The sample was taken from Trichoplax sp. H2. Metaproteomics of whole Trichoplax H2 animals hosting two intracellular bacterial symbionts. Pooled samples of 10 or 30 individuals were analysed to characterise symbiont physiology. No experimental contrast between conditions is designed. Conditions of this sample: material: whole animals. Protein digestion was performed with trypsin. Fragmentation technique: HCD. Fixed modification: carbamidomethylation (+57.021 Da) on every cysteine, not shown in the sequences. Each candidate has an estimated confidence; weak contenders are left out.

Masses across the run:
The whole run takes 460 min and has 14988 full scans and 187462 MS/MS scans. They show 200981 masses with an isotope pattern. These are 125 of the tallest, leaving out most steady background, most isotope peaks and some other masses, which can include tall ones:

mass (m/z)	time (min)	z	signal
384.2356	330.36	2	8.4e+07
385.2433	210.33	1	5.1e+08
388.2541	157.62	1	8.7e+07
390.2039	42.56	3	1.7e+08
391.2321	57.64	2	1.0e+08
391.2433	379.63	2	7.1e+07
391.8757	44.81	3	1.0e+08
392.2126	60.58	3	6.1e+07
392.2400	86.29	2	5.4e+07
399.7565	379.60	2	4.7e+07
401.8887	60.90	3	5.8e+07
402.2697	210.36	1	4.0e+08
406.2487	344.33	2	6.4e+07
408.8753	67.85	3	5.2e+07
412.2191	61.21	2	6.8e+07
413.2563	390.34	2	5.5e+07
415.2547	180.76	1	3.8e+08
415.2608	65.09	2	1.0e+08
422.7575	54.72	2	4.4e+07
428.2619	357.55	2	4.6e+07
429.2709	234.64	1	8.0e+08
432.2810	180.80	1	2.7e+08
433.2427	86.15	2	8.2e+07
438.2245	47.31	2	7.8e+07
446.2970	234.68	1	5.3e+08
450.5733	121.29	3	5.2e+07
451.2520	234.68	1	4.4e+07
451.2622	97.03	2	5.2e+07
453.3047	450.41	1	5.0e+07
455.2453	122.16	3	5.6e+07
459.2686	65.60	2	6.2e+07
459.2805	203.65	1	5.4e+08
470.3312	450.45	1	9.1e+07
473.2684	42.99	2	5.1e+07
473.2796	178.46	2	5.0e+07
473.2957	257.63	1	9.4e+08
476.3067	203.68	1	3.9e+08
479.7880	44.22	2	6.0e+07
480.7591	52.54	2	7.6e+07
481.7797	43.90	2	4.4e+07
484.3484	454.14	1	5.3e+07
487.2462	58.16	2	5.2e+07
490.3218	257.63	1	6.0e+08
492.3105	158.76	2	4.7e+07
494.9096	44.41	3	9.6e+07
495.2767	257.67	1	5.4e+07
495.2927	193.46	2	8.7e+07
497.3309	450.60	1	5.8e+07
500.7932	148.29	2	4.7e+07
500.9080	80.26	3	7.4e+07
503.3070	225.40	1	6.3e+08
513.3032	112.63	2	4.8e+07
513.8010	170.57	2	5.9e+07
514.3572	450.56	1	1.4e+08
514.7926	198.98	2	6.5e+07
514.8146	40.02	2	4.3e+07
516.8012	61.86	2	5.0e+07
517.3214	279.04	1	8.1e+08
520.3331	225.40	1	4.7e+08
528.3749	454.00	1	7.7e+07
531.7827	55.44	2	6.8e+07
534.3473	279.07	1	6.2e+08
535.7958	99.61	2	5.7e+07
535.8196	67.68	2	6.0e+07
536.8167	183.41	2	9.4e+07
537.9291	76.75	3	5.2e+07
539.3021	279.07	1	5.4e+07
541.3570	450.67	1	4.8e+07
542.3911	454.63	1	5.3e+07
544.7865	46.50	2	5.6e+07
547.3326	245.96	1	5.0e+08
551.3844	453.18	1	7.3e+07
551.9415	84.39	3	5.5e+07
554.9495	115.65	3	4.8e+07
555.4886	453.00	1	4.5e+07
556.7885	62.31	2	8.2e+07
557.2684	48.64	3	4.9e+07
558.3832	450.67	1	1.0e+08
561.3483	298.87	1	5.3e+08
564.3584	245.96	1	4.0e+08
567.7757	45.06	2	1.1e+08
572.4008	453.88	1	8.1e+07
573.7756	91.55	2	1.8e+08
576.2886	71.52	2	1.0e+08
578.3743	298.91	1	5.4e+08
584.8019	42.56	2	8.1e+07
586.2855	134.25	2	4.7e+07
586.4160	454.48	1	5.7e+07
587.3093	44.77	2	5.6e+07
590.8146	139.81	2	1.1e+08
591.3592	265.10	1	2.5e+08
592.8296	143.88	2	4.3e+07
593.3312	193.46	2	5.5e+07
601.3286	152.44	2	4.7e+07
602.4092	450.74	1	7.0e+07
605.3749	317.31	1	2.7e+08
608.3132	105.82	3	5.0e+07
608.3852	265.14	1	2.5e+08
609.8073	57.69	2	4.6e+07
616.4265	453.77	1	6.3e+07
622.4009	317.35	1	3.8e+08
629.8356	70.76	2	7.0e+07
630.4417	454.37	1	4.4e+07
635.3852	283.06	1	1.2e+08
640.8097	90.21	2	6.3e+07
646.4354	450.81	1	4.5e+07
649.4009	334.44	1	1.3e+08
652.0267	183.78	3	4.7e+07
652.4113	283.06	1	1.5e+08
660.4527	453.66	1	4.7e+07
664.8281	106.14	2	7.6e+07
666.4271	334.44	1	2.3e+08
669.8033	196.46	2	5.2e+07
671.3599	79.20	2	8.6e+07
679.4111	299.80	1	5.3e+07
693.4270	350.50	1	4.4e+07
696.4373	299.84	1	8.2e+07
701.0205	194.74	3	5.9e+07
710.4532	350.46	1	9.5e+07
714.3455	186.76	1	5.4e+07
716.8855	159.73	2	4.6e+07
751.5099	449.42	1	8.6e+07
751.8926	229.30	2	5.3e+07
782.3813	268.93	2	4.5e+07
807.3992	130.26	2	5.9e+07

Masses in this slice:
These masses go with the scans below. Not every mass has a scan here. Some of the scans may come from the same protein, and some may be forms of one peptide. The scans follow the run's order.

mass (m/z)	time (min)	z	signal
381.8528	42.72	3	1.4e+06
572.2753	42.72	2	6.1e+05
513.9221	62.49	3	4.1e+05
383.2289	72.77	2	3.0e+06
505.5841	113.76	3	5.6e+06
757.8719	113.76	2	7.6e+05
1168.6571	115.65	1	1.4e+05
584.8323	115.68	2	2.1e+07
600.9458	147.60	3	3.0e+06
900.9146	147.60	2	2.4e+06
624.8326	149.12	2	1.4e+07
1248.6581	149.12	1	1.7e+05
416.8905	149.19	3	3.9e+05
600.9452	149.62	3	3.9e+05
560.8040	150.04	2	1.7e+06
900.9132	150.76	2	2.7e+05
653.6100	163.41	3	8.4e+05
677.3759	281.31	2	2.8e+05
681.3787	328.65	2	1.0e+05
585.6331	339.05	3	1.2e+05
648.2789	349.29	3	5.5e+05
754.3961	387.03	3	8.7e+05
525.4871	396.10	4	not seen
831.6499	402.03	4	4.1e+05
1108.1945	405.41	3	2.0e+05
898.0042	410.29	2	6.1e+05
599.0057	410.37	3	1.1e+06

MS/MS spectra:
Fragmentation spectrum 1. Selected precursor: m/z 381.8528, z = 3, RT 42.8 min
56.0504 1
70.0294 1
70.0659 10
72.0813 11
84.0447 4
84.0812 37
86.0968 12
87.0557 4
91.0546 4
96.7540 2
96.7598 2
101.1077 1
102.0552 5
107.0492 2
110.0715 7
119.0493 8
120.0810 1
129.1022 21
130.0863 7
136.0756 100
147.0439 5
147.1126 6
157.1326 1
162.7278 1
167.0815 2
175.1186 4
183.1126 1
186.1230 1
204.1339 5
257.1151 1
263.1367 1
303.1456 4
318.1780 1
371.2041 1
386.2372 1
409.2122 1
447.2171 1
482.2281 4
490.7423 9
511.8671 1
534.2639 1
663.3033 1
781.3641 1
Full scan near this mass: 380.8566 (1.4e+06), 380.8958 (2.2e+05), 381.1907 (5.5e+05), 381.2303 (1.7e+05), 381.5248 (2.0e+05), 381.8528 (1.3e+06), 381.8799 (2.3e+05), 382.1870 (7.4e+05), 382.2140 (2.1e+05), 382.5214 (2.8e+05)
Explained peaks: 72.08 [imm. V] | 84.04 [imm. E-H2O] | 84.08 [imm. K-NH3] | 87.06 [imm. N] | 101.11 [imm. K] | 102.06 [imm. E] | 129.10 [y1-H2O] | 130.09 [y1-NH3] | 136.08 [imm. Y] | 147.11 [y1] | 186.12 [y2-H2O] | 204.13 [y2] | 318.18 [y3] | 371.20 [int RVD] | 409.21 [y7^2+] | 447.22 [y4] | 482.23 [y8-NH3^2+] | 490.74 [y8^2+] | 534.26 [int YRVD]
ID: YYRVDENGK, 99%
Source protein: Ubiquitin-like domain-containing protein (TRIADDRAFT_35406, B3RJY2, Trichoplax adhaerens)

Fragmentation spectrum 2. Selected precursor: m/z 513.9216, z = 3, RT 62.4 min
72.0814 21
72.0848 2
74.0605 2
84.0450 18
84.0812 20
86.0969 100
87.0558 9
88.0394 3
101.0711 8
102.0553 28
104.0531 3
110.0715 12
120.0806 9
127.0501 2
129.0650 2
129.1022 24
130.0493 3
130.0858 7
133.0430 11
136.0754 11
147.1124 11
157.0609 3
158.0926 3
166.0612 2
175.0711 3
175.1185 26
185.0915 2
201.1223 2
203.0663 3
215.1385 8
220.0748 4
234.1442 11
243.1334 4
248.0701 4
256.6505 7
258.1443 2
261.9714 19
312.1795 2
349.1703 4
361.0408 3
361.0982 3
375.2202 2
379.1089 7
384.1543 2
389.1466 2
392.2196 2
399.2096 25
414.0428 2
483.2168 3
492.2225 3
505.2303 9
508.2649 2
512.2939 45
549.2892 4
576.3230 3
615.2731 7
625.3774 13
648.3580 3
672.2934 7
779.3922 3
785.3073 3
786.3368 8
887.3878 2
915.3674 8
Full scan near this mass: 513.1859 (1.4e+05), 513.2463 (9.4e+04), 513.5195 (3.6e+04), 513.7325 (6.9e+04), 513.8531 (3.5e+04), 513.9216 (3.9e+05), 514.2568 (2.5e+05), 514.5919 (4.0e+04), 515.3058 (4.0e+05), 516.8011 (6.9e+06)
Explained peaks: 84.05 [imm. E-H2O] | 86.10 [imm. L/I] | 87.06 [imm. N] | 88.04 [imm. D] | 102.06 [imm. E] | 110.07 [imm. H] | 158.09 [y1-NH3] | 175.12 [y1] | 201.12 [int LS] | 215.14 [int EI-CO] | 243.13 [int EI] | 256.65 [y4^2+] | 312.18 [y2] | 399.21 [y3] | 483.22 [b4-NH3] | 512.29 [y4] | 615.27 [b5] | 625.38 [y5] | 672.29 [b6] | 786.34 [b7]
ID: IRDDDGNEILSHR, 99%
Source protein: G-protein coupled receptors family 3 profile domain-containing protein (TRIADDRAFT_51358, B3RIT4, Trichoplax adhaerens)
Likely co-fragmented peptide: CSMVTVDSK, charge 2, m/z 513.73; its peaks: 147.11 [y1] | 234.14 [y2] | 248.07 [b2] | 349.17 [y3] | 379.11 [b3] | 549.29 [y5] | 648.36 [y6] | 779.39 [y7]

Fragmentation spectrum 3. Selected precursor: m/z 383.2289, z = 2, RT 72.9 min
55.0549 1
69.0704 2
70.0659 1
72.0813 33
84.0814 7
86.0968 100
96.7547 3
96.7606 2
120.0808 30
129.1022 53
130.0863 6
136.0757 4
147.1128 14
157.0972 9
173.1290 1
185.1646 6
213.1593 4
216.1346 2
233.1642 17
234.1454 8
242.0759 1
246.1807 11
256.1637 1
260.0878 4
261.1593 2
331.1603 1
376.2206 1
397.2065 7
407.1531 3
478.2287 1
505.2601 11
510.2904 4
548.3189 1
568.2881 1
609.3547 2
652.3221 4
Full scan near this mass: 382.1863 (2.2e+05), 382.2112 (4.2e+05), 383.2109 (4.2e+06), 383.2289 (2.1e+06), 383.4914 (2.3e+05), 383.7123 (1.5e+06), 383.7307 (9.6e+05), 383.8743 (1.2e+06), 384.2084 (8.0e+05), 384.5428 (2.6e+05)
Explained peaks: 72.08 [imm. V] | 84.08 [imm. K-NH3] | 86.10 [imm. L/I] | 129.10 [a2] | 130.09 [y1-NH3] | 136.08 [imm. Y] | 147.11 [y1] | 157.10 [b2] | 185.16 [int VL-CO] | 213.16 [int VL] | 216.13 [y2-H2O] | 234.15 [y2] | 256.16 [b3] | 376.22 [int VLY] | 397.21 [y3] | 510.29 [y4] | 609.35 [y5]
ID: GVVLYSK, 99%
Source protein: SnoaL-like domain-containing protein (TRIADDRAFT_63888, B3RW03, Trichoplax adhaerens)

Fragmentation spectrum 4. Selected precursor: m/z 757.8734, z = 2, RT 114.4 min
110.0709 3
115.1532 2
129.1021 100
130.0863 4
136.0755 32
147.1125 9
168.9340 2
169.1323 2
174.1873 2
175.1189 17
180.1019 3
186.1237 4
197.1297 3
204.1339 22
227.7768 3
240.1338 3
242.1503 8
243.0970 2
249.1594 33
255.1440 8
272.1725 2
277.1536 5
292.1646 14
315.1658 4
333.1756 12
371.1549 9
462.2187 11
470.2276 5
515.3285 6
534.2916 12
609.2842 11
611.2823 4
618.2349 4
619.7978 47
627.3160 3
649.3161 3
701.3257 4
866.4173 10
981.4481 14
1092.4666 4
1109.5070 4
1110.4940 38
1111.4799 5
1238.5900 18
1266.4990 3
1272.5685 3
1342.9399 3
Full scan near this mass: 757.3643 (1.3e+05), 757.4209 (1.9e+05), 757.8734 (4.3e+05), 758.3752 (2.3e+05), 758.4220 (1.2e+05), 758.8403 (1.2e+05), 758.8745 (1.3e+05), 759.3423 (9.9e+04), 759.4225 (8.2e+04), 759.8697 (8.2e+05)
Explained peaks: 129.10 [y1-H2O] | 130.09 [y1-NH3] | 136.08 [imm. Y] | 147.11 [y1] | 186.12 [y2-H2O] | 204.13 [y2] | 249.16 [a2] | 277.15 [b2] | 292.16 [int YK] | 315.17 [y3-H2O] | 333.18 [y3] | 462.22 [y4] | 534.29 [b4] | 609.28 [y5] | 611.28 [y11-NH3^2+] | 619.80 [y11^2+] | 649.32 [b5] | 701.33 [y12^2+] | 866.42 [y8] | 981.45 [y9] | 1110.49 [y10] | 1238.59 [y11]
ID: LYKEDGSLFEEGK, 99%
Source protein: SnoaL-like domain-containing protein (TRIADDRAFT_63888, B3RW03, Trichoplax adhaerens)

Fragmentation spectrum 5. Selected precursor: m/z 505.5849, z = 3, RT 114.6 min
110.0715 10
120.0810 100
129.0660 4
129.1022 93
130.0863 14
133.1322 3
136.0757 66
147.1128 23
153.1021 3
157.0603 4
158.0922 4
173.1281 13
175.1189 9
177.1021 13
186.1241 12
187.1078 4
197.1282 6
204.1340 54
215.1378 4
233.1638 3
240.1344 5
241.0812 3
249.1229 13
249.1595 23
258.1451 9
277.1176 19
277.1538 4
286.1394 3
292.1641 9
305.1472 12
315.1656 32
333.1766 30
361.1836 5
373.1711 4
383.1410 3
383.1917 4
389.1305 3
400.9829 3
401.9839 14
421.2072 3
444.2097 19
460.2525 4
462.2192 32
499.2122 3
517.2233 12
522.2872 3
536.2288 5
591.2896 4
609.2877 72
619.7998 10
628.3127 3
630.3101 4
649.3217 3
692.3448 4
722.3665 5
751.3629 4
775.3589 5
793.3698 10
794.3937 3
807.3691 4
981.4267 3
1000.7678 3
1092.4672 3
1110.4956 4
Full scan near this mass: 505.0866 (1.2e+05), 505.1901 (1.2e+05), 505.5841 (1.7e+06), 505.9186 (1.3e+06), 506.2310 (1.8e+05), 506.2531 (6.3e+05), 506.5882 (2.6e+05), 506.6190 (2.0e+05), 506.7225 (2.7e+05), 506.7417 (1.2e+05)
Same neutral mass as scan 4, at another charge and at about the same time. The peaks in common include that scan's b5, y1, y2, y3, y4, y5, y10 and y11^2+.
Explained peaks: 120.08 [imm. F] | 129.10 [y1-H2O] | 130.09 [y1-NH3] | 136.08 [imm. Y] | 147.11 [y1] | 186.12 [y2-H2O] | 187.11 [y2-NH3] | 204.13 [y2] | 240.13 [int KE-H2O] | 249.12 [int FE-CO] | 249.16 [a2] | 258.15 [int KE] | 277.12 [int FE] | 277.15 [b2] | 292.16 [int YK] | 305.15 [y5^2+] | 315.17 [y3-H2O] | 333.18 [y3] | 373.17 [int KED] | 389.13 [int EDGS] | 421.21 [int YKE] | 444.21 [y4-H2O] | 462.22 [y4] | 609.29 [y5] | 619.80 [y11^2+] | 649.32 [b5] | 722.37 [y6] | 775.36 [b7-H2O] | 793.37 [b7] | 1110.50 [y10]
ID: LYKEDGSLFEEGK, 99%
Source protein: SnoaL-like domain-containing protein (TRIADDRAFT_63888, B3RW03, Trichoplax adhaerens)

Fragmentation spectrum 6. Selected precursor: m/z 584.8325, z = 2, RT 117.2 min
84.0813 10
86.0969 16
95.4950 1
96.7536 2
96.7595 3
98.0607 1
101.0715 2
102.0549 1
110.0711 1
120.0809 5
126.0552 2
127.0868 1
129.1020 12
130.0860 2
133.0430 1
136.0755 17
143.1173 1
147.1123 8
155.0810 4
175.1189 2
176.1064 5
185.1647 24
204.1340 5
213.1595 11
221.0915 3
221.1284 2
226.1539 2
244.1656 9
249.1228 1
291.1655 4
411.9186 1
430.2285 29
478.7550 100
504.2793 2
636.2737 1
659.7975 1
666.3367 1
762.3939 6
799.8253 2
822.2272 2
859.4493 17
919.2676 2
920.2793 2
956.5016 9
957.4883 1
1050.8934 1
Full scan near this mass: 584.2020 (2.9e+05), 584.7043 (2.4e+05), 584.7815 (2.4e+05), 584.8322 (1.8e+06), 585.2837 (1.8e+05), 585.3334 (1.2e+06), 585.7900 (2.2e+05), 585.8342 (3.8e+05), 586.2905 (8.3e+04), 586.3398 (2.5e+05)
Explained peaks: 84.08 [imm. K-NH3] | 86.10 [imm. L/I] | 102.05 [imm. E] | 127.09 [int PG-CO] | 129.10 [y1-H2O] | 130.09 [y1-NH3] | 147.11 [y1] | 155.08 [int PG] | 185.16 [a2] | 204.13 [y2] | 213.16 [b2] | 291.17 [y3] | 430.23 [y9^2+] | 478.76 [y10^2+] | 762.39 [y8] | 859.45 [y9] | 956.50 [y10]
ID: VLPPGAETISGK, 99%
Source protein: SnoaL-like domain-containing protein (TRIADDRAFT_63888, B3RW03, Trichoplax adhaerens)

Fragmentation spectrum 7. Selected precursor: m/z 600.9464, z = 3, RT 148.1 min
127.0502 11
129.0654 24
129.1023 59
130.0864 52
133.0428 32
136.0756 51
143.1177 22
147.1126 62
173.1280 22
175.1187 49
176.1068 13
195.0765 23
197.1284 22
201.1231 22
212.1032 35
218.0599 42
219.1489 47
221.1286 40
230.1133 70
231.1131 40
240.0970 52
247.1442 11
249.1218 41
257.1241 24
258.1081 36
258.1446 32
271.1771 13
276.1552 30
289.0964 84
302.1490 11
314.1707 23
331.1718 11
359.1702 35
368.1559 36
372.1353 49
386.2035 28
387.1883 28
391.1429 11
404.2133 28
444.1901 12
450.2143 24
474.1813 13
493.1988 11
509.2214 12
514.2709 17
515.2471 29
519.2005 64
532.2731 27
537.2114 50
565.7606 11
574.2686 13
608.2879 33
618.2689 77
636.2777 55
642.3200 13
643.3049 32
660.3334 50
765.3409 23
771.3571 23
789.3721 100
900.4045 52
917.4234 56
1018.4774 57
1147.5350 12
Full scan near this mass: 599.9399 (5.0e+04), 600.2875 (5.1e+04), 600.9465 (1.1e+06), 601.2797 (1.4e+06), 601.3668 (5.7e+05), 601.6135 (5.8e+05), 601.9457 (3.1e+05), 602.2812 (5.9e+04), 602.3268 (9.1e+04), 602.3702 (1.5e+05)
Explained peaks: 129.07 [int GA] | 129.10 [y1-H2O] | 130.09 [y1-NH3] | 133.04 [a1] | 147.11 [y1] | 212.10 [int TQ-H2O] | 218.06 [b2] | 219.15 [int FV-CO] | 221.13 [int TF-CO] | 230.11 [int TQ] | 231.11 [int TF-H2O] | 240.10 [int QE-H2O] | 247.14 [int FV] | 249.12 [int TF] | 257.12 [int QQ] | 258.11 [int QE] | 258.14 [y2-H2O] | 276.16 [y2] | 289.10 [b3] | 372.14 [b4-H2O] | 386.20 [y3-H2O] | 387.19 [y3-NH3] | 404.21 [y3] | 450.21 [y7-H2O^2+] | 515.25 [y4-NH3] | 519.20 [b5-H2O] | 532.27 [y4] | 537.21 [b5] | 574.27 [y9-H2O^2+] | 608.29 [a6] | 618.27 [b6-H2O] | 636.28 [b6] | 642.32 [y5-H2O] | 643.30 [y5-NH3] | 660.33 [y5] | 765.34 [b7-H2O] | 771.36 [y6-H2O] | 789.37 [y6] | 900.40 [y7-NH3] | 917.42 [y7] | 1018.48 [y8] | 1147.54 [y9-H2O]
ID: CGATFVFTQEQQQEK, 99%
Source protein: Ubiquitin-like domain-containing protein (TRIADDRAFT_35406, B3RJY2, Trichoplax adhaerens)

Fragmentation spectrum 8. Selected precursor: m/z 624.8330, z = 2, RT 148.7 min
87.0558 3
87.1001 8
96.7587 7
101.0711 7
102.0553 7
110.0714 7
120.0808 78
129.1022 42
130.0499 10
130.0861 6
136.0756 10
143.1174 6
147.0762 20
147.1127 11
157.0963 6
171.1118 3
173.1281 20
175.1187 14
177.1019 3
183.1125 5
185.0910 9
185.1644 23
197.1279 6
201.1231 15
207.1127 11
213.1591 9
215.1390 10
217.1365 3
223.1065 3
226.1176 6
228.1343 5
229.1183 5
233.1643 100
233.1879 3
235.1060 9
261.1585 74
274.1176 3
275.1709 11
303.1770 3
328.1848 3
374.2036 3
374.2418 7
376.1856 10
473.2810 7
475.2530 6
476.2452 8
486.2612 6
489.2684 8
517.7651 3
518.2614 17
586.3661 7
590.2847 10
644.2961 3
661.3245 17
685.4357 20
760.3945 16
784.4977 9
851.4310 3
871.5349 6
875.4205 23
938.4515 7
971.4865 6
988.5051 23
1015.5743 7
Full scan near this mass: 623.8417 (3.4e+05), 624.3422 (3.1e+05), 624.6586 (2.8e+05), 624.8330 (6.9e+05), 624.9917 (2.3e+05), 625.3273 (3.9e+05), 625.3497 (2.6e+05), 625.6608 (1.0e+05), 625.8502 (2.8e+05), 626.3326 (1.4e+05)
Explained peaks: 87.06 [imm. N] | 101.07 [imm. Q] | 120.08 [imm. F] | 130.05 [y1-NH3] | 143.12 [int VA-CO] | 147.08 [y1] | 171.11 [int VA] | 201.12 [int LD-CO] | 229.12 [int LD] | 233.16 [a2] | 261.16 [b2] | 275.17 [y2] | 328.18 [int LDV] | 374.24 [b3] | 376.19 [int FLD] | 475.25 [int FLDV] | 476.25 [y4] | 489.27 [b4] | 590.28 [y5] | 644.30 [y6-NH3] | 661.32 [y6] | 760.39 [y7] | 875.42 [y8] | 971.49 [y9-NH3] | 988.51 [y9]
ID: IFLDVANSNKQ, 99%
Source protein: SnoaL-like domain-containing protein (TRIADDRAFT_63888, B3RW03, Trichoplax adhaerens)
Likely co-fragmented peptide: FSGSSVVIVAQR, charge 2, m/z 625.35; its peaks: 175.12 [y1] | 235.11 [b2] | 303.18 [y2] | 473.28 [y4] | 586.37 [y5] | 685.44 [y6] | 784.50 [y7] | 871.53 [y8]

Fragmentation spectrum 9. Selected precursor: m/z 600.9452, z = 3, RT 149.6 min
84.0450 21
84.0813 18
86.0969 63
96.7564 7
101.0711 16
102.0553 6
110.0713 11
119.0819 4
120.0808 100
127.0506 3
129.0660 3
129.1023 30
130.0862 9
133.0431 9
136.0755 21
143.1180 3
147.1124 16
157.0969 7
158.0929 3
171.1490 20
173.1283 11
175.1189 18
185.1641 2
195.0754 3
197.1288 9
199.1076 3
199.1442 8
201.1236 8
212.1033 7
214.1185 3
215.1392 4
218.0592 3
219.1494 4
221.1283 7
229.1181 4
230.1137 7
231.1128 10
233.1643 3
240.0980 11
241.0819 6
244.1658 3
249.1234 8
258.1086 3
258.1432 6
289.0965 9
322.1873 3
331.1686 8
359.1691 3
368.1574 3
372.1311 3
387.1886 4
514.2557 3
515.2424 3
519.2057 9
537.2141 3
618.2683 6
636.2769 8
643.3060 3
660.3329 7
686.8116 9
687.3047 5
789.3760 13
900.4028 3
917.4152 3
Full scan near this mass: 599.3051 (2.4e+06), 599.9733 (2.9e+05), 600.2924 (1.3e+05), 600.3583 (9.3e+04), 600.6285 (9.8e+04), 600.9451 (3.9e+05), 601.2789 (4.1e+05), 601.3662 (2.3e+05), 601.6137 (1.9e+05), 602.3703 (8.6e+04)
Same precursor as scan 7, but 2 min later. The peaks in common include scan 7's b2, b3, b5, b6, y1, y5, y6 and y7.
Explained peaks: 84.05 [imm. E-H2O] | 84.08 [imm. K-NH3] | 101.07 [imm. Q] | 102.06 [imm. E] | 120.08 [imm. F] | 129.10 [y1-H2O] | 130.09 [y1-NH3] | 133.04 [a1] | 147.11 [y1] | 212.10 [int GAT-H2O] | 218.06 [b2] | 230.11 [int GAT] | 258.14 [y2-H2O] | 289.10 [b3] | 372.13 [b4-H2O] | 387.19 [y3-NH3] | 514.26 [y4-H2O] | 515.24 [y4-NH3] | 519.21 [b5-H2O] | 537.21 [b5] | 618.27 [b6-H2O] | 636.28 [b6] | 643.31 [y5-NH3] | 660.33 [y5] | 789.38 [y6] | 900.40 [y7-NH3] | 917.42 [y7]
ID: CGATFVFTQEQQQEK, 99%
Source protein: Ubiquitin-like domain-containing protein (TRIADDRAFT_35406, B3RJY2, Trichoplax adhaerens)

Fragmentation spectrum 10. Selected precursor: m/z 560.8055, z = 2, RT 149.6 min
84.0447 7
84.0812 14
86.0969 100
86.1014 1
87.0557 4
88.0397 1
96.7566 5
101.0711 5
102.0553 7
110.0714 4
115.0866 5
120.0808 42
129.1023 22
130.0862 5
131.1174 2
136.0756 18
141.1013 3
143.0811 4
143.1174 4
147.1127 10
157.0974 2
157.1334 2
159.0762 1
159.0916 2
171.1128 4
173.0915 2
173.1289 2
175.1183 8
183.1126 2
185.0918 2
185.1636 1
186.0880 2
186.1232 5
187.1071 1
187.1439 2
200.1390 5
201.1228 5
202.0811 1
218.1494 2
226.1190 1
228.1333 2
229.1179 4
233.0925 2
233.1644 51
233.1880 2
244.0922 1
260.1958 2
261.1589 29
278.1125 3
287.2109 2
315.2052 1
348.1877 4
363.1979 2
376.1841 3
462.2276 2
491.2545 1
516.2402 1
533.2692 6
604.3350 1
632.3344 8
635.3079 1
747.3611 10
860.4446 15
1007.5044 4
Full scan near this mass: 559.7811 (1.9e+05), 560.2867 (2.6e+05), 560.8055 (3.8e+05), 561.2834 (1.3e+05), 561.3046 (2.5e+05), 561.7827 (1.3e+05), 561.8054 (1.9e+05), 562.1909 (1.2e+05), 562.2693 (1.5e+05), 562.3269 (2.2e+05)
Against scan 8, the neutral mass is about 128.05 Da lighter. Recurring here: scan 8's b2. Shifted by that mass: that scan's y2 to 147.11 (y1 here), y4 to 348.19 (y3 here), y5 to 462.23 (y4 here), y6 to 533.27 (y5 here), y7 to 632.33 (y6 here).
Explained peaks: 84.08 [imm. K-NH3] | 86.10 [imm. L/I] | 87.06 [imm. N] | 88.04 [imm. D] | 120.08 [imm. F] | 129.10 [y1-H2O] | 130.09 [y1-NH3] | 143.12 [int VA-CO] | 147.11 [y1] | 171.11 [int VA] | 186.09 [int AN] | 201.12 [int LD-CO] | 202.08 [int NS] | 229.12 [int LD] | 233.16 [a2] | 261.16 [b2] | 348.19 [y3] | 376.18 [int FLD] | 462.23 [y4] | 516.24 [y5-NH3] | 533.27 [y5] | 632.33 [y6] | 747.36 [y7] | 860.44 [b8] | 1007.50 [y9]
ID: IFLDVANSNK, 99%
Source protein: SnoaL-like domain-containing protein (TRIADDRAFT_63888, B3RW03, Trichoplax adhaerens)

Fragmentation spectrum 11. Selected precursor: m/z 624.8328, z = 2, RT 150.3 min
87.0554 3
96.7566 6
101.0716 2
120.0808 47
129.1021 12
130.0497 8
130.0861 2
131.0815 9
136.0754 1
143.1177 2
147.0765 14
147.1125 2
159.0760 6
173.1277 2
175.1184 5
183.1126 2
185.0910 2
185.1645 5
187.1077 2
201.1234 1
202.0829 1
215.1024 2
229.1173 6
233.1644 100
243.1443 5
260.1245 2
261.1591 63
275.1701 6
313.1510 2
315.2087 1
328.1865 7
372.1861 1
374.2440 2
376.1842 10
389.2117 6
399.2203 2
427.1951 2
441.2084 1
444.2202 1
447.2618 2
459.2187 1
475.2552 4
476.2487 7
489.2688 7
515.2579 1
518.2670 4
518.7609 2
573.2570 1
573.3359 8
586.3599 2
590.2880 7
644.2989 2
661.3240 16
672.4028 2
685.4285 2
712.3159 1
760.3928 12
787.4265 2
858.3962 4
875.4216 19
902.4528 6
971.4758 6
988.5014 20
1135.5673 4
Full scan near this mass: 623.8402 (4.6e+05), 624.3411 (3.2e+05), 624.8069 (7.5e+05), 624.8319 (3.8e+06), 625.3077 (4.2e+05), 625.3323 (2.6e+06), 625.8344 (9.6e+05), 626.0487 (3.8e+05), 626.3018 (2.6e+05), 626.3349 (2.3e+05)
The same precursor as scan 8, but 2 min later. Shared peaks include scan 8's y1, y2, y4, y5, y6, y7, y8 and y9.
Explained peaks: 87.06 [imm. N] | 101.07 [imm. Q] | 120.08 [imm. F] | 130.05 [y1-NH3] | 147.08 [y1] | 187.11 [int DV-CO] | 201.12 [int LD-CO] | 202.08 [int NS] | 215.10 [int DV] | 229.12 [int LD] | 233.16 [a2] | 243.14 [b2-H2O] | 261.16 [b2] | 275.17 [y2] | 328.19 [int LDV] | 372.19 [y3-NH3] | 374.24 [b3] | 376.18 [int FLD] | 389.21 [y3] | 399.22 [int LDVA] | 444.22 [int NSNK] | 459.22 [y4-NH3] | 475.26 [int FLDV] | 476.25 [y4] | 489.27 [b4] | 573.26 [y5-NH3] | 590.29 [y5] | 644.30 [y6-NH3] | 661.32 [y6] | 760.39 [y7] | 858.40 [y8-NH3] | 875.42 [y8] | 971.48 [y9-NH3] | 988.50 [y9] | 1135.57 [y10]
ID: IFLDVANSNKQ, 99%
Source protein: SnoaL-like domain-containing protein (TRIADDRAFT_63888, B3RW03, Trichoplax adhaerens)
Likely co-fragmented peptide: SATSDDVGDILR, charge 2, m/z 624.81; its peaks: 159.08 [b2] | 175.12 [y1] | 260.12 [b3] | 573.34 [y5] | 672.40 [y6] | 787.43 [y7] | 902.45 [y8]

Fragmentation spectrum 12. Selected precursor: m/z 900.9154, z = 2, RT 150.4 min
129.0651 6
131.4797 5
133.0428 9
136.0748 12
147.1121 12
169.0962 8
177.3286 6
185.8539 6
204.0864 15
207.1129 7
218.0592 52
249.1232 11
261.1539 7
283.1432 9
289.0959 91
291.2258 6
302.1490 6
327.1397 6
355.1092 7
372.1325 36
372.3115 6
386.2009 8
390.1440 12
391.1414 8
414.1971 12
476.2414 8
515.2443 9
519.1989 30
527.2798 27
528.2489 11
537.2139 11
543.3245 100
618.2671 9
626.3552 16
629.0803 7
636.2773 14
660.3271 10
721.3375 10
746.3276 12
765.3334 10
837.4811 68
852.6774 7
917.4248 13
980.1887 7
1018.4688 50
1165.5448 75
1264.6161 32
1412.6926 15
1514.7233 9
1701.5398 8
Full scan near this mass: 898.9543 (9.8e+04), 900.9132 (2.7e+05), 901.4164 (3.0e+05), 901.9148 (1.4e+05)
The same neutral mass as scan 7, at another charge, but 2 min later. Recurring here: scan 7's b2, b3, b5, b6, y1, y5, y7 and y8.
Explained peaks: 129.07 [int GA] | 133.04 [a1] | 147.11 [y1] | 218.06 [b2] | 249.12 [int TF] | 289.10 [b3] | 372.13 [b4-H2O] | 386.20 [y3-H2O] | 390.14 [b4] | 515.24 [y4-NH3] | 519.20 [b5-H2O] | 537.21 [b5] | 618.27 [b6-H2O] | 636.28 [b6] | 660.33 [y5] | 765.33 [b7-H2O] | 917.42 [y7] | 1018.47 [y8] | 1165.54 [y9] | 1264.62 [y10]
ID: CGATFVFTQEQQQEK, 99%
Source protein: Ubiquitin-like domain-containing protein (TRIADDRAFT_35406, B3RJY2, Trichoplax adhaerens)

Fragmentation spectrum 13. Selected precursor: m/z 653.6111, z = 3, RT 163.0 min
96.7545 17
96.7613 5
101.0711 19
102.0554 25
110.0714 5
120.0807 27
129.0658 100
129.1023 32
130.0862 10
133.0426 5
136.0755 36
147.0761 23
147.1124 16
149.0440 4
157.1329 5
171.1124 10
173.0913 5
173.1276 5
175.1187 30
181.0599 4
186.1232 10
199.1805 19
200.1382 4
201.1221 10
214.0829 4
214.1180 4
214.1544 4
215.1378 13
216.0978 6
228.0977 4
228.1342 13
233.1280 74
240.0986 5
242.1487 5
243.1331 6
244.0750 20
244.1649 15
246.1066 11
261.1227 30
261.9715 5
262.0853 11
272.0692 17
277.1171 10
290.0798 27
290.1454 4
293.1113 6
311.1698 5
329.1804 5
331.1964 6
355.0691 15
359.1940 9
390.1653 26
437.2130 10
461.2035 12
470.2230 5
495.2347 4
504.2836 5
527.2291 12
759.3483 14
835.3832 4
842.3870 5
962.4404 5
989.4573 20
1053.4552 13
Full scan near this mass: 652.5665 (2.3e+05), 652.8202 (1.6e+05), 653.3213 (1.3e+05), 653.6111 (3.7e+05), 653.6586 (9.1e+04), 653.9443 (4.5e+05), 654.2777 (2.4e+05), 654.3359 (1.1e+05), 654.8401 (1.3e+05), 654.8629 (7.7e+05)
Explained peaks: 102.06 [a1] | 110.07 [imm. H] | 120.08 [imm. F] | 133.04 [imm. C(cam)] | 136.08 [imm. Y] | 175.12 [y1] | 228.13 [int AGV] | 262.09 [a2] | 272.07 [b2-H2O] | 290.08 [b2] | 290.15 [y2] | 390.17 [int PYE] | 437.21 [y3] | 461.20 [int PYEA] | 495.23 [y8-CH4SO^2+] | 527.23 [y8^2+] | 759.35 [y6] | 835.38 [y14^2+] | 842.39 [y7-CH4SO] | 989.46 [y8-CH4SO]
ID: ECPYEAGVFM(+15.99)ANHFDR, 90%
Source protein: Ubiquitin-like domain-containing protein (TRIADDRAFT_35406, B3RJY2, Trichoplax adhaerens)

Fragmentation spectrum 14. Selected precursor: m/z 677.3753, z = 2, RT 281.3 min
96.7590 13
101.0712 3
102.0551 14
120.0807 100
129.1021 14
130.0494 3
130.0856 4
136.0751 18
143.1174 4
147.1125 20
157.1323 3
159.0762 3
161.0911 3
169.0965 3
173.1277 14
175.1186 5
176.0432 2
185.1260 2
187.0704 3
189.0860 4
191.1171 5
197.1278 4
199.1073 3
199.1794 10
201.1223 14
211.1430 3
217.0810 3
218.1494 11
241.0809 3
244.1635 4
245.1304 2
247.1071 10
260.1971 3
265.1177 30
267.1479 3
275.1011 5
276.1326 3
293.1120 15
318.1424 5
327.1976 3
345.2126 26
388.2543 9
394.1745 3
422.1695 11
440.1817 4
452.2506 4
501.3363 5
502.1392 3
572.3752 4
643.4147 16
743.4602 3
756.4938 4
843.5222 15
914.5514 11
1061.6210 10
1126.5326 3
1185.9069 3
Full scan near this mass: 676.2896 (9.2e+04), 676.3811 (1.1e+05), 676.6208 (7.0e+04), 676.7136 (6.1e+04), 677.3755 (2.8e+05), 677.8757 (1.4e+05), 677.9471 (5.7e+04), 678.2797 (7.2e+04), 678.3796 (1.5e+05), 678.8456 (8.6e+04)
Explained peaks: 102.06 [a1] | 120.08 [imm. F] | 129.10 [y1-H2O] | 130.09 [y1-NH3] | 136.08 [imm. Y] | 147.11 [y1] | 157.13 [int LA-CO] | 159.08 [int AS] | 185.13 [int LA] | 201.12 [y2-NH3] | 218.15 [y2] | 265.12 [a2] | 275.10 [b2-H2O] | 293.11 [b2] | 388.25 [y4] | 422.17 [b3-H2O] | 440.18 [b3] | 501.34 [y5] | 572.38 [y6] | 643.41 [y7] | 756.49 [y8] | 843.52 [y9] | 914.55 [y10] | 1061.62 [y11]
ID: EYFASLAALGIAK, 99%
Source protein: SnoaL-like domain-containing protein (TRIADDRAFT_63888, B3RW03, Trichoplax adhaerens)

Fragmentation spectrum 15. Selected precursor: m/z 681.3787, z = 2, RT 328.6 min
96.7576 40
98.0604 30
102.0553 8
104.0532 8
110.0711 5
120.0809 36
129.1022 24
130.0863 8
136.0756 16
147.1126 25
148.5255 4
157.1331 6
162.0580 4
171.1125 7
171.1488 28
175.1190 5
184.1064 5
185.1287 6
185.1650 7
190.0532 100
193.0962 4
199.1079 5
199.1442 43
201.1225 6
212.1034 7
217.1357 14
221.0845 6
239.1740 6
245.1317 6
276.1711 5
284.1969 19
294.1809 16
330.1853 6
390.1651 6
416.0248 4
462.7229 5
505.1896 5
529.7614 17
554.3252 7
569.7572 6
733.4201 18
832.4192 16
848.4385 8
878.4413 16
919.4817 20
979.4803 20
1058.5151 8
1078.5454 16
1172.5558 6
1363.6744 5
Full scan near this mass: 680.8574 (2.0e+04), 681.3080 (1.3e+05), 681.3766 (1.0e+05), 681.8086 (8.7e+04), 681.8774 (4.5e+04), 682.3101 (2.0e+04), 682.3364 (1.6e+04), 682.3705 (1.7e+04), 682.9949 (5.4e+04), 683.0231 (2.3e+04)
Explained peaks: none
ID: unknown

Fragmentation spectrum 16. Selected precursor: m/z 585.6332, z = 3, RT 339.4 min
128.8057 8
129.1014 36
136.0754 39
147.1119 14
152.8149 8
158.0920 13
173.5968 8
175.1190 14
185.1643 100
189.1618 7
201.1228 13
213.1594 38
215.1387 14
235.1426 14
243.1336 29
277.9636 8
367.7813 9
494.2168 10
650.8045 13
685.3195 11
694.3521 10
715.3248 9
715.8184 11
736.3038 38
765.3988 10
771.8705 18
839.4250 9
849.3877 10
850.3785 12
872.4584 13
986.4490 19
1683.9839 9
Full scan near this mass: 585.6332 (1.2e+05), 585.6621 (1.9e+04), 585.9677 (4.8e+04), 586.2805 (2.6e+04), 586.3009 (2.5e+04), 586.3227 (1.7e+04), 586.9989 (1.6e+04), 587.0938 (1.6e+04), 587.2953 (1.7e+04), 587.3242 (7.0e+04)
Explained peaks: none
ID: unidentified

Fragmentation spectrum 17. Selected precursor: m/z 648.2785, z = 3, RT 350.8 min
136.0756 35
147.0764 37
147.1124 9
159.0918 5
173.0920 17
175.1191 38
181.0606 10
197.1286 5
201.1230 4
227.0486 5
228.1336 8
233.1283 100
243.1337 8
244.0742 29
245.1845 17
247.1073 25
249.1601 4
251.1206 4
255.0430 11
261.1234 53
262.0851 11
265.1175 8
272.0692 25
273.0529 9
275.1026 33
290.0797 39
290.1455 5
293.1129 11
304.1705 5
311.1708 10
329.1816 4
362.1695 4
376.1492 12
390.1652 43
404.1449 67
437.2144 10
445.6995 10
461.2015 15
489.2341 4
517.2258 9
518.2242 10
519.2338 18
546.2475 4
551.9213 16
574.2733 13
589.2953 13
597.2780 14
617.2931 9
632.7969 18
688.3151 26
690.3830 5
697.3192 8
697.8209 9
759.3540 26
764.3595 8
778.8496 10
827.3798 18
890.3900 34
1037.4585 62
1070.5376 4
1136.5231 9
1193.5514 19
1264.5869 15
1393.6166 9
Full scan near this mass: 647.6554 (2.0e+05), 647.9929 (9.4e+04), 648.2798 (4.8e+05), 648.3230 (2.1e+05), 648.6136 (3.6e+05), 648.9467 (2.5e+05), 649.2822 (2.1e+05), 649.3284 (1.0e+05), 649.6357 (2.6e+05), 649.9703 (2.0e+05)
Relative to scan 13, this peptide measures about 16.00 Da lighter. The peaks in common include that scan's b2, y1, y2, y3 and y6. Shifted by that mass, divided by the ion's charge: that scan's y8^2+ to 519.23, y14^2+ to 827.38.
Explained peaks: 136.08 [imm. Y] | 175.12 [y1] | 228.13 [int AGV] | 233.13 [int PY-CO] | 261.12 [int PY] | 262.09 [a2] | 265.12 [int YE-CO] | 272.07 [b2-H2O] | 275.10 [int YE-H2O] | 290.08 [b2] | 290.15 [y2] | 293.11 [int YE] | 390.17 [int PYE] | 437.21 [y3] | 445.70 [y7^2+] | 461.20 [int PYEA] | 518.22 [int PYEAG] | 519.23 [y8^2+] | 551.92 [y14^3+] | 574.27 [y4] | 597.28 [y10^2+] | 617.29 [int PYEAGV] | 632.80 [y11^2+] | 688.32 [y5] | 697.32 [y12^2+] | 697.82 [y12^2+ iso1] | 759.35 [y6] | 778.85 [y13^2+] | 827.38 [y14^2+] | 890.39 [y7] | 1037.46 [y8] | 1136.52 [y9] | 1193.55 [y10] | 1264.59 [y11]
ID: ECPYEAGVFMANHFDR, 99%
Source protein: Ubiquitin-like domain-containing protein (TRIADDRAFT_35406, B3RJY2, Trichoplax adhaerens)

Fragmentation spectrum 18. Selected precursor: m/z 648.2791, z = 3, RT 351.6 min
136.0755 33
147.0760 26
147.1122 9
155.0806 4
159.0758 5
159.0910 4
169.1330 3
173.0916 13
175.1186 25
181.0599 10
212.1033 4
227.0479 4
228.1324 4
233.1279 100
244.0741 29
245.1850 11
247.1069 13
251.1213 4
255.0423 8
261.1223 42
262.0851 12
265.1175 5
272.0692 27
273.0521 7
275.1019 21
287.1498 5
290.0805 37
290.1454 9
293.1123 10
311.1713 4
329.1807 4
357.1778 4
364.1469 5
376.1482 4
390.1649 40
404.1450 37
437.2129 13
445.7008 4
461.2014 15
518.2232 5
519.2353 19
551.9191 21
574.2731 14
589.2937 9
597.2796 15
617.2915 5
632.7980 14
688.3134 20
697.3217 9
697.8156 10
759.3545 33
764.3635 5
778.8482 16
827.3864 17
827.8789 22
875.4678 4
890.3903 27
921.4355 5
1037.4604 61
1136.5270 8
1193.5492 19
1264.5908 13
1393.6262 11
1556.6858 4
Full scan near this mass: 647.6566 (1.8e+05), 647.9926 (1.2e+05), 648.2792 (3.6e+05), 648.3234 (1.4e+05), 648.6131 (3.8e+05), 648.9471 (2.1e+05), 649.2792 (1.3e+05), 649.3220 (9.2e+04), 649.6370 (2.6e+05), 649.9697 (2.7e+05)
Same precursor as scan 17. Shared peaks include that scan's y10, y10^2+, y11, y11^2+, y12^2+, y13^2+, y14^2+ and y14^3+.
Explained peaks: 136.08 [imm. Y] | 175.12 [y1] | 228.13 [int AGV] | 233.13 [int PY-CO] | 261.12 [int PY] | 262.09 [a2] | 265.12 [int YE-CO] | 272.07 [b2-H2O] | 275.10 [int YE-H2O] | 290.08 [b2] | 290.15 [y2] | 293.11 [int YE] | 357.18 [int EAGV] | 364.15 [int YEA] | 390.16 [int PYE] | 437.21 [y3] | 445.70 [y7^2+] | 461.20 [int PYEA] | 518.22 [int PYEAG] | 519.24 [y8^2+] | 551.92 [y14^3+] | 574.27 [y4] | 597.28 [y10^2+] | 617.29 [int PYEAGV] | 632.80 [y11^2+] | 688.31 [y5] | 697.32 [y12^2+] | 759.35 [y6] | 778.85 [y13^2+] | 827.39 [y14^2+] | 890.39 [y7] | 1037.46 [y8] | 1136.53 [y9] | 1193.55 [y10] | 1264.59 [y11] | 1393.63 [y12] | 1556.69 [y13]
ID: ECPYEAGVFMANHFDR, 99%
Source protein: Ubiquitin-like domain-containing protein (TRIADDRAFT_35406, B3RJY2, Trichoplax adhaerens)

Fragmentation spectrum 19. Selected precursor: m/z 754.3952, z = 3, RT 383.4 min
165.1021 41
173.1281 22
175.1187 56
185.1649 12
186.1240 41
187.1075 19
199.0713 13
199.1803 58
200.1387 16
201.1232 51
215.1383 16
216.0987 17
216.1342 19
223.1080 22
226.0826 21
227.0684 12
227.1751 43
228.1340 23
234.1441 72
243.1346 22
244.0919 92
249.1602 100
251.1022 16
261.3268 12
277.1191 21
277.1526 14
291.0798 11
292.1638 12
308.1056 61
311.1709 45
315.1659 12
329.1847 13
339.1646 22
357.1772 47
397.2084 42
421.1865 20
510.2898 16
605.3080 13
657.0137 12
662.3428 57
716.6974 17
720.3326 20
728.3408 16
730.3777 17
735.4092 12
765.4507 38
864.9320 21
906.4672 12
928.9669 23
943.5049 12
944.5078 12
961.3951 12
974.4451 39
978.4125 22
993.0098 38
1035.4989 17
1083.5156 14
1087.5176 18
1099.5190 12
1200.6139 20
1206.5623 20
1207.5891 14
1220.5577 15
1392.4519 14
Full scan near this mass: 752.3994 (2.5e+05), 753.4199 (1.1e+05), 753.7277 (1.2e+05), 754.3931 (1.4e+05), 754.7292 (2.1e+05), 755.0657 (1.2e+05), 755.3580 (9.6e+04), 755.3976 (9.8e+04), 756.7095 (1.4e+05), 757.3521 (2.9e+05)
Relative to scan 3, this peptide measures about 1495.72 Da heavier. The peaks in common include that scan's y2, y3 and y4.
Explained peaks: 216.13 [y2-H2O] | 234.14 [y2] | 249.16 [a2] | 277.15 [b2] | 315.17 [int EGK] | 397.21 [y3] | 510.29 [y4] | 662.34 [y18^3+] | 716.70 [y19^3+] | 765.45 [y7] | 906.47 [b8] | 928.97 [y17^2+] | 993.01 [y18^2+] | 1035.50 [b9-H2O]
ID: LYKEDGSLFEEGKGVVLYSK, 90%
Source protein: SnoaL-like domain-containing protein (TRIADDRAFT_63888, B3RW03, Trichoplax adhaerens)

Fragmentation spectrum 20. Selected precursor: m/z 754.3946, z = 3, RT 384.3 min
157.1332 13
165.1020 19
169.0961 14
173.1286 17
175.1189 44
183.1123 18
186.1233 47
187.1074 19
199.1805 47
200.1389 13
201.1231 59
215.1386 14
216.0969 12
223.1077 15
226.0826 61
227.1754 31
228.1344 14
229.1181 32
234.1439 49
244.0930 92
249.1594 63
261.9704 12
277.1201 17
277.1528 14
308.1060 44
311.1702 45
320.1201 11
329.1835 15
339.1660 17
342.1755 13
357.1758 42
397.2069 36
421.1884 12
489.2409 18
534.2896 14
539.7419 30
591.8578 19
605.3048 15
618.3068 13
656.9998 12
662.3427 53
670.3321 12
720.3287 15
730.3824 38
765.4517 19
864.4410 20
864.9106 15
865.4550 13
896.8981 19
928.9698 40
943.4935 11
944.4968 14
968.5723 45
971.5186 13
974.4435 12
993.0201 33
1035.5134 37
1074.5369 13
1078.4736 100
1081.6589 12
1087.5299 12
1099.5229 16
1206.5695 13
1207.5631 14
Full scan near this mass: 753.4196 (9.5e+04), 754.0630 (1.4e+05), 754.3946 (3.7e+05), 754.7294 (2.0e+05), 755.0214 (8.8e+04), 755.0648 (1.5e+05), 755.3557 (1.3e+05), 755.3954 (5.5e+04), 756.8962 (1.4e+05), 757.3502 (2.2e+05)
The same precursor as scan 19. Shared peaks include that scan's b2, y2, y3, y7, y17^2+, y18^2+ and y18^3+.
Explained peaks: 234.14 [y2] | 249.16 [a2] | 277.15 [b2] | 397.21 [y3] | 534.29 [b4] | 662.34 [y18^3+] | 765.45 [y7] | 864.44 [y16^2+] | 928.97 [y17^2+] | 993.02 [y18^2+] | 1035.51 [b9-H2O] | 1074.54 [y19^2+]
ID: LYKEDGSLFEEGKGVVLYSK, 90%
Source protein: SnoaL-like domain-containing protein (TRIADDRAFT_63888, B3RW03, Trichoplax adhaerens)

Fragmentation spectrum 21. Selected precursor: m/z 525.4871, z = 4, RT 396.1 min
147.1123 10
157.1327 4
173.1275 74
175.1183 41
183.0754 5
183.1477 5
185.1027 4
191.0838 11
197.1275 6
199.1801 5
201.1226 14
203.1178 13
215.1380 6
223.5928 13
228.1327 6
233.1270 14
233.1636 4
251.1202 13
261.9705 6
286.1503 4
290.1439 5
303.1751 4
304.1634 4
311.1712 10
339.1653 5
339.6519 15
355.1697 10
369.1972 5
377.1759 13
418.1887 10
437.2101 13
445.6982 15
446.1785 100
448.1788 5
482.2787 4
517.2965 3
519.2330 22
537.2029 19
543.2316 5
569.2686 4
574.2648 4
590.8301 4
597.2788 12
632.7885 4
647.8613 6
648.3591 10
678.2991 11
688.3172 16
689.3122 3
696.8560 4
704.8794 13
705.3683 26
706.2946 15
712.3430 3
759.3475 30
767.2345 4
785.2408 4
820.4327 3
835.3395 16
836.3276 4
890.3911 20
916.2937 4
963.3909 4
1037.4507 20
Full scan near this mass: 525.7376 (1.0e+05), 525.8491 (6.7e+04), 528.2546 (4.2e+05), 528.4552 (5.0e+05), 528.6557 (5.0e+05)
Against scan 18, the neutral mass is about 156.10 Da heavier. Recurring here: that scan's y5, y6, y7, y7^2+, y8, y8^2+, y10^2+ and y11^2+. Moved by the same mass: scan 18's b2 to 446.18 (b3 here).
Explained peaks: 175.12 [y1] | 223.59 [b3^2+] | 228.13 [int AGV] | 286.15 [b2] | 290.14 [y2] | 304.16 [int GVF] | 418.19 [a3] | 437.21 [y3] | 445.70 [y7^2+] | 446.18 [b3] | 519.23 [y8^2+] | 543.23 [b4] | 574.26 [y4] | 597.28 [y10^2+] | 632.79 [y11^2+] | 678.30 [a5] | 688.32 [y5] | 706.29 [b5] | 759.35 [y6] | 835.34 [b6] | 890.39 [y7] | 963.39 [b8] | 1037.45 [y8]
ID: RECPYEAGVFMANHFDR, 99%
Source protein: Ubiquitin-like domain-containing protein (TRIADDRAFT_35406, B3RJY2, Trichoplax adhaerens)

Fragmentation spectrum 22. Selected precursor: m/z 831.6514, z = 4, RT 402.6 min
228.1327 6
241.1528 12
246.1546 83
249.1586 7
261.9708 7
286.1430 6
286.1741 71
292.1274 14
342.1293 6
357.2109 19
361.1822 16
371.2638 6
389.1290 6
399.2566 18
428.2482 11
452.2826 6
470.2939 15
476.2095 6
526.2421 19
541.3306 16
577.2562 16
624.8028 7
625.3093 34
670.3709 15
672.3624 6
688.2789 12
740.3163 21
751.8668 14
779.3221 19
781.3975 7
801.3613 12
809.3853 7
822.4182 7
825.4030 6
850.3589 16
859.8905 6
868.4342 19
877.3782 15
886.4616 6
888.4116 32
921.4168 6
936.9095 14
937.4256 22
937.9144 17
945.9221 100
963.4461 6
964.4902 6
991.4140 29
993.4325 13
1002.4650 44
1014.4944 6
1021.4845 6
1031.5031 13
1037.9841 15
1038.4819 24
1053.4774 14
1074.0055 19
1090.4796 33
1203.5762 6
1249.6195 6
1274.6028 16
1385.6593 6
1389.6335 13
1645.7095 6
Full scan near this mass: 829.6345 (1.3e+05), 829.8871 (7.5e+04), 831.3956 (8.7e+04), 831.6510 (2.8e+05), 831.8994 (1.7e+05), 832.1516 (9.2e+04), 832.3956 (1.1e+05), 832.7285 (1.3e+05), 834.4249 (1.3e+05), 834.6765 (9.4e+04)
Explained peaks: 246.15 [y2] | 286.17 [b3] | 361.18 [y3] | 371.26 [a4] | 389.13 [int N(+0.98)GTD] | 399.26 [b4] | 452.28 [b5-H2O] | 470.29 [b5] | 476.21 [y4] | 541.33 [b6] | 577.26 [y5] | 670.37 [b7] | 740.32 [y6] | 751.87 [y13^2+] | 781.40 [b8-H2O] | 809.39 [y14^2+] | 859.89 [y15^2+] | 868.43 [b9-H2O] | 877.38 [y7] | 886.46 [b9] | 888.41 [y16^2+] | 936.91 [y17-H2O^2+] | 937.43 [y17-NH3^2+] | 945.92 [y17^2+] | 991.41 [y8] | 1002.47 [y18^2+] | 1031.50 [b10-H2O] | 1037.98 [y19^2+] | 1038.48 [y19^2+ iso1] | 1090.48 [y9] | 1203.58 [y10] | 1274.60 [y11] | 1389.63 [y12]
ID: TAIIAAEESYEAAIN(+0.98)GTDLDAIVNHYTDDAR, 90%
Source protein: SnoaL-like domain-containing protein (TRIADDRAFT_63888, B3RW03, Trichoplax adhaerens)

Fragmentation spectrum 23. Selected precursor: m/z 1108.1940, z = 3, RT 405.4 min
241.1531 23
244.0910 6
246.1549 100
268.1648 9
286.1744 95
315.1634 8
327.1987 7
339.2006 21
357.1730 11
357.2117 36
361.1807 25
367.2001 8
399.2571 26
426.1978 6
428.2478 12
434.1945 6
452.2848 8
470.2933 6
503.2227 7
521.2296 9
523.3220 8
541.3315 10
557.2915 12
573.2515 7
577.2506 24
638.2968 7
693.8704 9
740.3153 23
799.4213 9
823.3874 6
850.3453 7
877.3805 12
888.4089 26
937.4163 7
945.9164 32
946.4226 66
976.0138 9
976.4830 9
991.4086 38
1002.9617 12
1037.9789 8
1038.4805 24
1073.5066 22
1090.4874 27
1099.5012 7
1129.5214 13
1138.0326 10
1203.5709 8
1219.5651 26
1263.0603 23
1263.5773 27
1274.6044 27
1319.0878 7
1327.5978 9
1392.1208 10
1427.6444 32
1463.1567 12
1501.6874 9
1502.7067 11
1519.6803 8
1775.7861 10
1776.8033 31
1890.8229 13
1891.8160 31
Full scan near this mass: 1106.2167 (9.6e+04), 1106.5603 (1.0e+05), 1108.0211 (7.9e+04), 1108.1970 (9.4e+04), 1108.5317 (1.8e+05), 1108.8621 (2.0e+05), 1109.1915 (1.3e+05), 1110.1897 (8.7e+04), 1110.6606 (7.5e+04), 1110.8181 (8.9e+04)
Compared with scan 22, this peptide measures about 1.02 Da lighter. Recurring here: that scan's y5, y6, y7, y8, y9, y10, y11 and y16^2+.
Explained peaks: 246.15 [y2] | 268.16 [b3-H2O] | 286.17 [b3] | 327.20 [int IVN] | 361.18 [y3] | 399.26 [b4] | 452.28 [b5-H2O] | 470.29 [b5] | 523.32 [b6-H2O] | 541.33 [b6] | 577.25 [y5] | 740.32 [y6] | 799.42 [b8] | 877.38 [y7] | 888.41 [y16^2+] | 991.41 [y8] | 1090.49 [y9] | 1203.57 [y10] | 1274.60 [y11] | 1502.71 [y13] | 1775.79 [y16]
ID: TAIIAAEESYEAAINGTDLDAIVNHYTDDAR, 99%
Source protein: SnoaL-like domain-containing protein (TRIADDRAFT_63888, B3RW03, Trichoplax adhaerens)

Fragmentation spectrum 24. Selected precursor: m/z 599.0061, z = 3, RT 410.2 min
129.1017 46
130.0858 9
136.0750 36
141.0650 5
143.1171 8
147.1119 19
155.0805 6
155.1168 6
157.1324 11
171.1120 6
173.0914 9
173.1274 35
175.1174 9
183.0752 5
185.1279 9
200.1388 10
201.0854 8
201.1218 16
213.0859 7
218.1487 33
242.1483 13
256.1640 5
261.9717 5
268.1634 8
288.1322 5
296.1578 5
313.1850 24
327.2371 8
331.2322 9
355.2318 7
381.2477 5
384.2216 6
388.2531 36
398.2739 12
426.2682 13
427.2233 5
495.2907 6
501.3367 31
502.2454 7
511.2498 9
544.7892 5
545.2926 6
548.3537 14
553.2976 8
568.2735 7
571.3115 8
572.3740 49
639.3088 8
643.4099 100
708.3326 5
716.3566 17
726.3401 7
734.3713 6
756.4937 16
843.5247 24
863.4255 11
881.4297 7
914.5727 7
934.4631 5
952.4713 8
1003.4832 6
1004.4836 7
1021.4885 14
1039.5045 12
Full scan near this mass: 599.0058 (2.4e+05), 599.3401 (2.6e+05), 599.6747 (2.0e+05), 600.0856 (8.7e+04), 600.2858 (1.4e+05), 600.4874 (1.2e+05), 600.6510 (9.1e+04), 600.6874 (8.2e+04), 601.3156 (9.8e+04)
Relative to scan 14, this peptide measures about 441.26 Da heavier. Shared peaks include scan 14's y1, y2, y4, y5, y6, y7, y8 and y9. Shifted by that mass: that scan's b2 to 734.37 (b6 here), b3 to 881.43 (b7 here).
Explained peaks: 129.10 [y1-H2O] | 130.09 [y1-NH3] | 136.08 [imm. Y] | 143.12 [int LG-CO] | 147.11 [y1] | 157.13 [int AI-CO] | 171.11 [int LG] | 173.09 [a2] | 183.08 [b2-H2O] | 185.13 [int AI] | 200.14 [y2-H2O] | 201.09 [b2] | 201.12 [y2-NH3] | 218.15 [y2] | 242.15 [int ALG] | 256.16 [int LAA] | 296.16 [b3-H2O] | 313.19 [int AALG] | 331.23 [y3] | 355.23 [int ALGI] | 388.25 [y4] | 501.34 [y5] | 511.25 [b9-H2O^2+] | 553.30 [b5-H2O] | 568.27 [int KEYF] | 572.37 [y6] | 643.41 [y7] | 716.36 [b6-H2O] | 734.37 [b6] | 756.49 [y8] | 843.52 [y9] | 863.43 [b7-H2O] | 881.43 [b7] | 934.46 [b8-H2O] | 952.47 [b8] | 1021.49 [b9-H2O] | 1039.50 [b9]
ID: EAIKEYFASLAALGIAK, 99%
Source protein: SnoaL-like domain-containing protein (TRIADDRAFT_63888, B3RW03, Trichoplax adhaerens)

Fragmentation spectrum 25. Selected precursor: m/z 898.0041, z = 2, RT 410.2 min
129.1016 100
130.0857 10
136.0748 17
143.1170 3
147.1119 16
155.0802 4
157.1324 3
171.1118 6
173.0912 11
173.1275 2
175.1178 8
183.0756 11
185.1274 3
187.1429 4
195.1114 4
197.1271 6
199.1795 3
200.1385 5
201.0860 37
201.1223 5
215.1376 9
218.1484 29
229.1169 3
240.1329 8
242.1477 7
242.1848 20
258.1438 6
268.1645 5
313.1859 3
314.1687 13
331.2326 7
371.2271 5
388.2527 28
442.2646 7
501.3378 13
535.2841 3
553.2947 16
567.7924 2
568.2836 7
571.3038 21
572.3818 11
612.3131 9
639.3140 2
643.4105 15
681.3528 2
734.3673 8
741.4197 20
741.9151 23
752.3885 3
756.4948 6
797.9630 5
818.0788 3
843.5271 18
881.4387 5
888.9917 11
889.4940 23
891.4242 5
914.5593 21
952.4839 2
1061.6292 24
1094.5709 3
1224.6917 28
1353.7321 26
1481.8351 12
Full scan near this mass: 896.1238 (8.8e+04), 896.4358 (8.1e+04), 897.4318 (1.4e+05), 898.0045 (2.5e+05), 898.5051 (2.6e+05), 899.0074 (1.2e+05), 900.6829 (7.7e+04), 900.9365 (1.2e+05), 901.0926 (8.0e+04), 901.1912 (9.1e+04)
The same neutral mass as scan 24, in a different charge state and at about the same time. Shared peaks include that scan's y1, y2, y3, y4, y5, y7, y8 and y9.
Explained peaks: 129.10 [y1-H2O] | 130.09 [y1-NH3] | 136.07 [imm. Y] | 143.12 [int LG-CO] | 147.11 [y1] | 157.13 [int AI-CO] | 171.11 [int LG] | 173.09 [a2] | 183.08 [b2-H2O] | 185.13 [int AI] | 200.14 [y2-H2O] | 201.09 [b2] | 201.12 [y2-NH3] | 218.15 [y2] | 240.13 [int KE-H2O] | 242.15 [int ALG] | 242.18 [int IK] | 258.14 [int KE] | 313.19 [int AALG] | 314.17 [b3] | 331.23 [y3] | 371.23 [y4-NH3] | 388.25 [y4] | 442.26 [b4] | 501.34 [y5] | 553.29 [b5-H2O] | 567.79 [b10-H2O^2+] | 568.28 [b10-NH3^2+] | 571.30 [b5] | 612.31 [b11^2+] | 639.31 [b12-NH3^2+] | 643.41 [y7] | 734.37 [b6] | 741.42 [y14^2+] | 741.92 [y14^2+ iso1] | 756.49 [y8] | 797.96 [y15^2+] | 843.53 [y9] | 881.44 [b7] | 888.99 [precursor-H2O^2+] | 889.49 [precursor-NH3^2+] | 914.56 [y10] | 952.48 [b8] | 1061.63 [y11] | 1224.69 [y12] | 1353.73 [y13] | 1481.84 [y14]
ID: EAIKEYFASLAALGIAK, 99%
Source protein: SnoaL-like domain-containing protein (TRIADDRAFT_63888, B3RW03, Trichoplax adhaerens)

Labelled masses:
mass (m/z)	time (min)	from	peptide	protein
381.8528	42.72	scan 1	YYRVDENGK	Ubiquitin-like domain-containing protein (B3RJY2)
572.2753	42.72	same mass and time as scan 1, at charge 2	YYRVDENGK	Ubiquitin-like domain-containing protein (B3RJY2)
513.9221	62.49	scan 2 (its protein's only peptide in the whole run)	IRDDDGNEILSHR	G-protein coupled receptors family 3 profile domain-containing protein (B3RIT4) (rests on one peptide)
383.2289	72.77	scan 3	GVVLYSK	SnoaL-like domain-containing protein (B3RW03)
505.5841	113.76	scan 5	LYKEDGSLFEEGK	SnoaL-like domain-containing protein (B3RW03)
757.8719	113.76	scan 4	LYKEDGSLFEEGK	SnoaL-like domain-containing protein (B3RW03)
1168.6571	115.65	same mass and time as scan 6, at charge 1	VLPPGAETISGK	SnoaL-like domain-containing protein (B3RW03)
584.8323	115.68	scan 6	VLPPGAETISGK	SnoaL-like domain-containing protein (B3RW03)
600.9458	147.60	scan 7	CGATFVFTQEQQQEK	Ubiquitin-like domain-containing protein (B3RJY2)
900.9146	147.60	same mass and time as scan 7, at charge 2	CGATFVFTQEQQQEK	Ubiquitin-like domain-containing protein (B3RJY2)
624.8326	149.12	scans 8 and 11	IFLDVANSNKQ	SnoaL-like domain-containing protein (B3RW03)
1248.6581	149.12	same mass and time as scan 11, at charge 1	IFLDVANSNKQ	SnoaL-like domain-containing protein (B3RW03)
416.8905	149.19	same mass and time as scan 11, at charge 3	IFLDVANSNKQ	SnoaL-like domain-containing protein (B3RW03)
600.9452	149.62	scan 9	CGATFVFTQEQQQEK	Ubiquitin-like domain-containing protein (B3RJY2)
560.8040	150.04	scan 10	IFLDVANSNK	SnoaL-like domain-containing protein (B3RW03)
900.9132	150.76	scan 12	CGATFVFTQEQQQEK	Ubiquitin-like domain-containing protein (B3RJY2)
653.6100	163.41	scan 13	ECPYEAGVFM(+15.99)ANHFDR	Ubiquitin-like domain-containing protein (B3RJY2)
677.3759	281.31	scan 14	EYFASLAALGIAK	SnoaL-like domain-containing protein (B3RW03)
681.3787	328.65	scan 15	unknown	-
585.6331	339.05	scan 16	unknown	-
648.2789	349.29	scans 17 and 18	ECPYEAGVFMANHFDR	Ubiquitin-like domain-containing protein (B3RJY2)
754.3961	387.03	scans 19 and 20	LYKEDGSLFEEGKGVVLYSK	SnoaL-like domain-containing protein (B3RW03)
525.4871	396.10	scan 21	RECPYEAGVFMANHFDR	Ubiquitin-like domain-containing protein (B3RJY2)
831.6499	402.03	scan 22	TAIIAAEESYEAAIN(+0.98)GTDLDAIVNHYTDDAR	SnoaL-like domain-containing protein (B3RW03)
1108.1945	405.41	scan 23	TAIIAAEESYEAAINGTDLDAIVNHYTDDAR	SnoaL-like domain-containing protein (B3RW03)
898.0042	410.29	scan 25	EAIKEYFASLAALGIAK	SnoaL-like domain-containing protein (B3RW03)
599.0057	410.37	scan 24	EAIKEYFASLAALGIAK	SnoaL-like domain-containing protein (B3RW03)

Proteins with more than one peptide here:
- Scans 1, 7, 9, 12, 13, 17, 18 and 21: 4 peptides of Ubiquitin-like domain-containing protein (TRIADDRAFT_35406, B3RJY2, Trichoplax adhaerens). These scans cover residues 105-113, 119-135 and 141-155 of its 165 residues.
- Scans 3, 4, 5, 6, 8, 10, 11, 14, 19, 20, 22, 23, 24 and 25: 9 peptides of SnoaL-like domain-containing protein (TRIADDRAFT_63888, B3RW03, Trichoplax adhaerens). These scans cover residues 6-65, 88-107 and 115-125 of its 125 residues.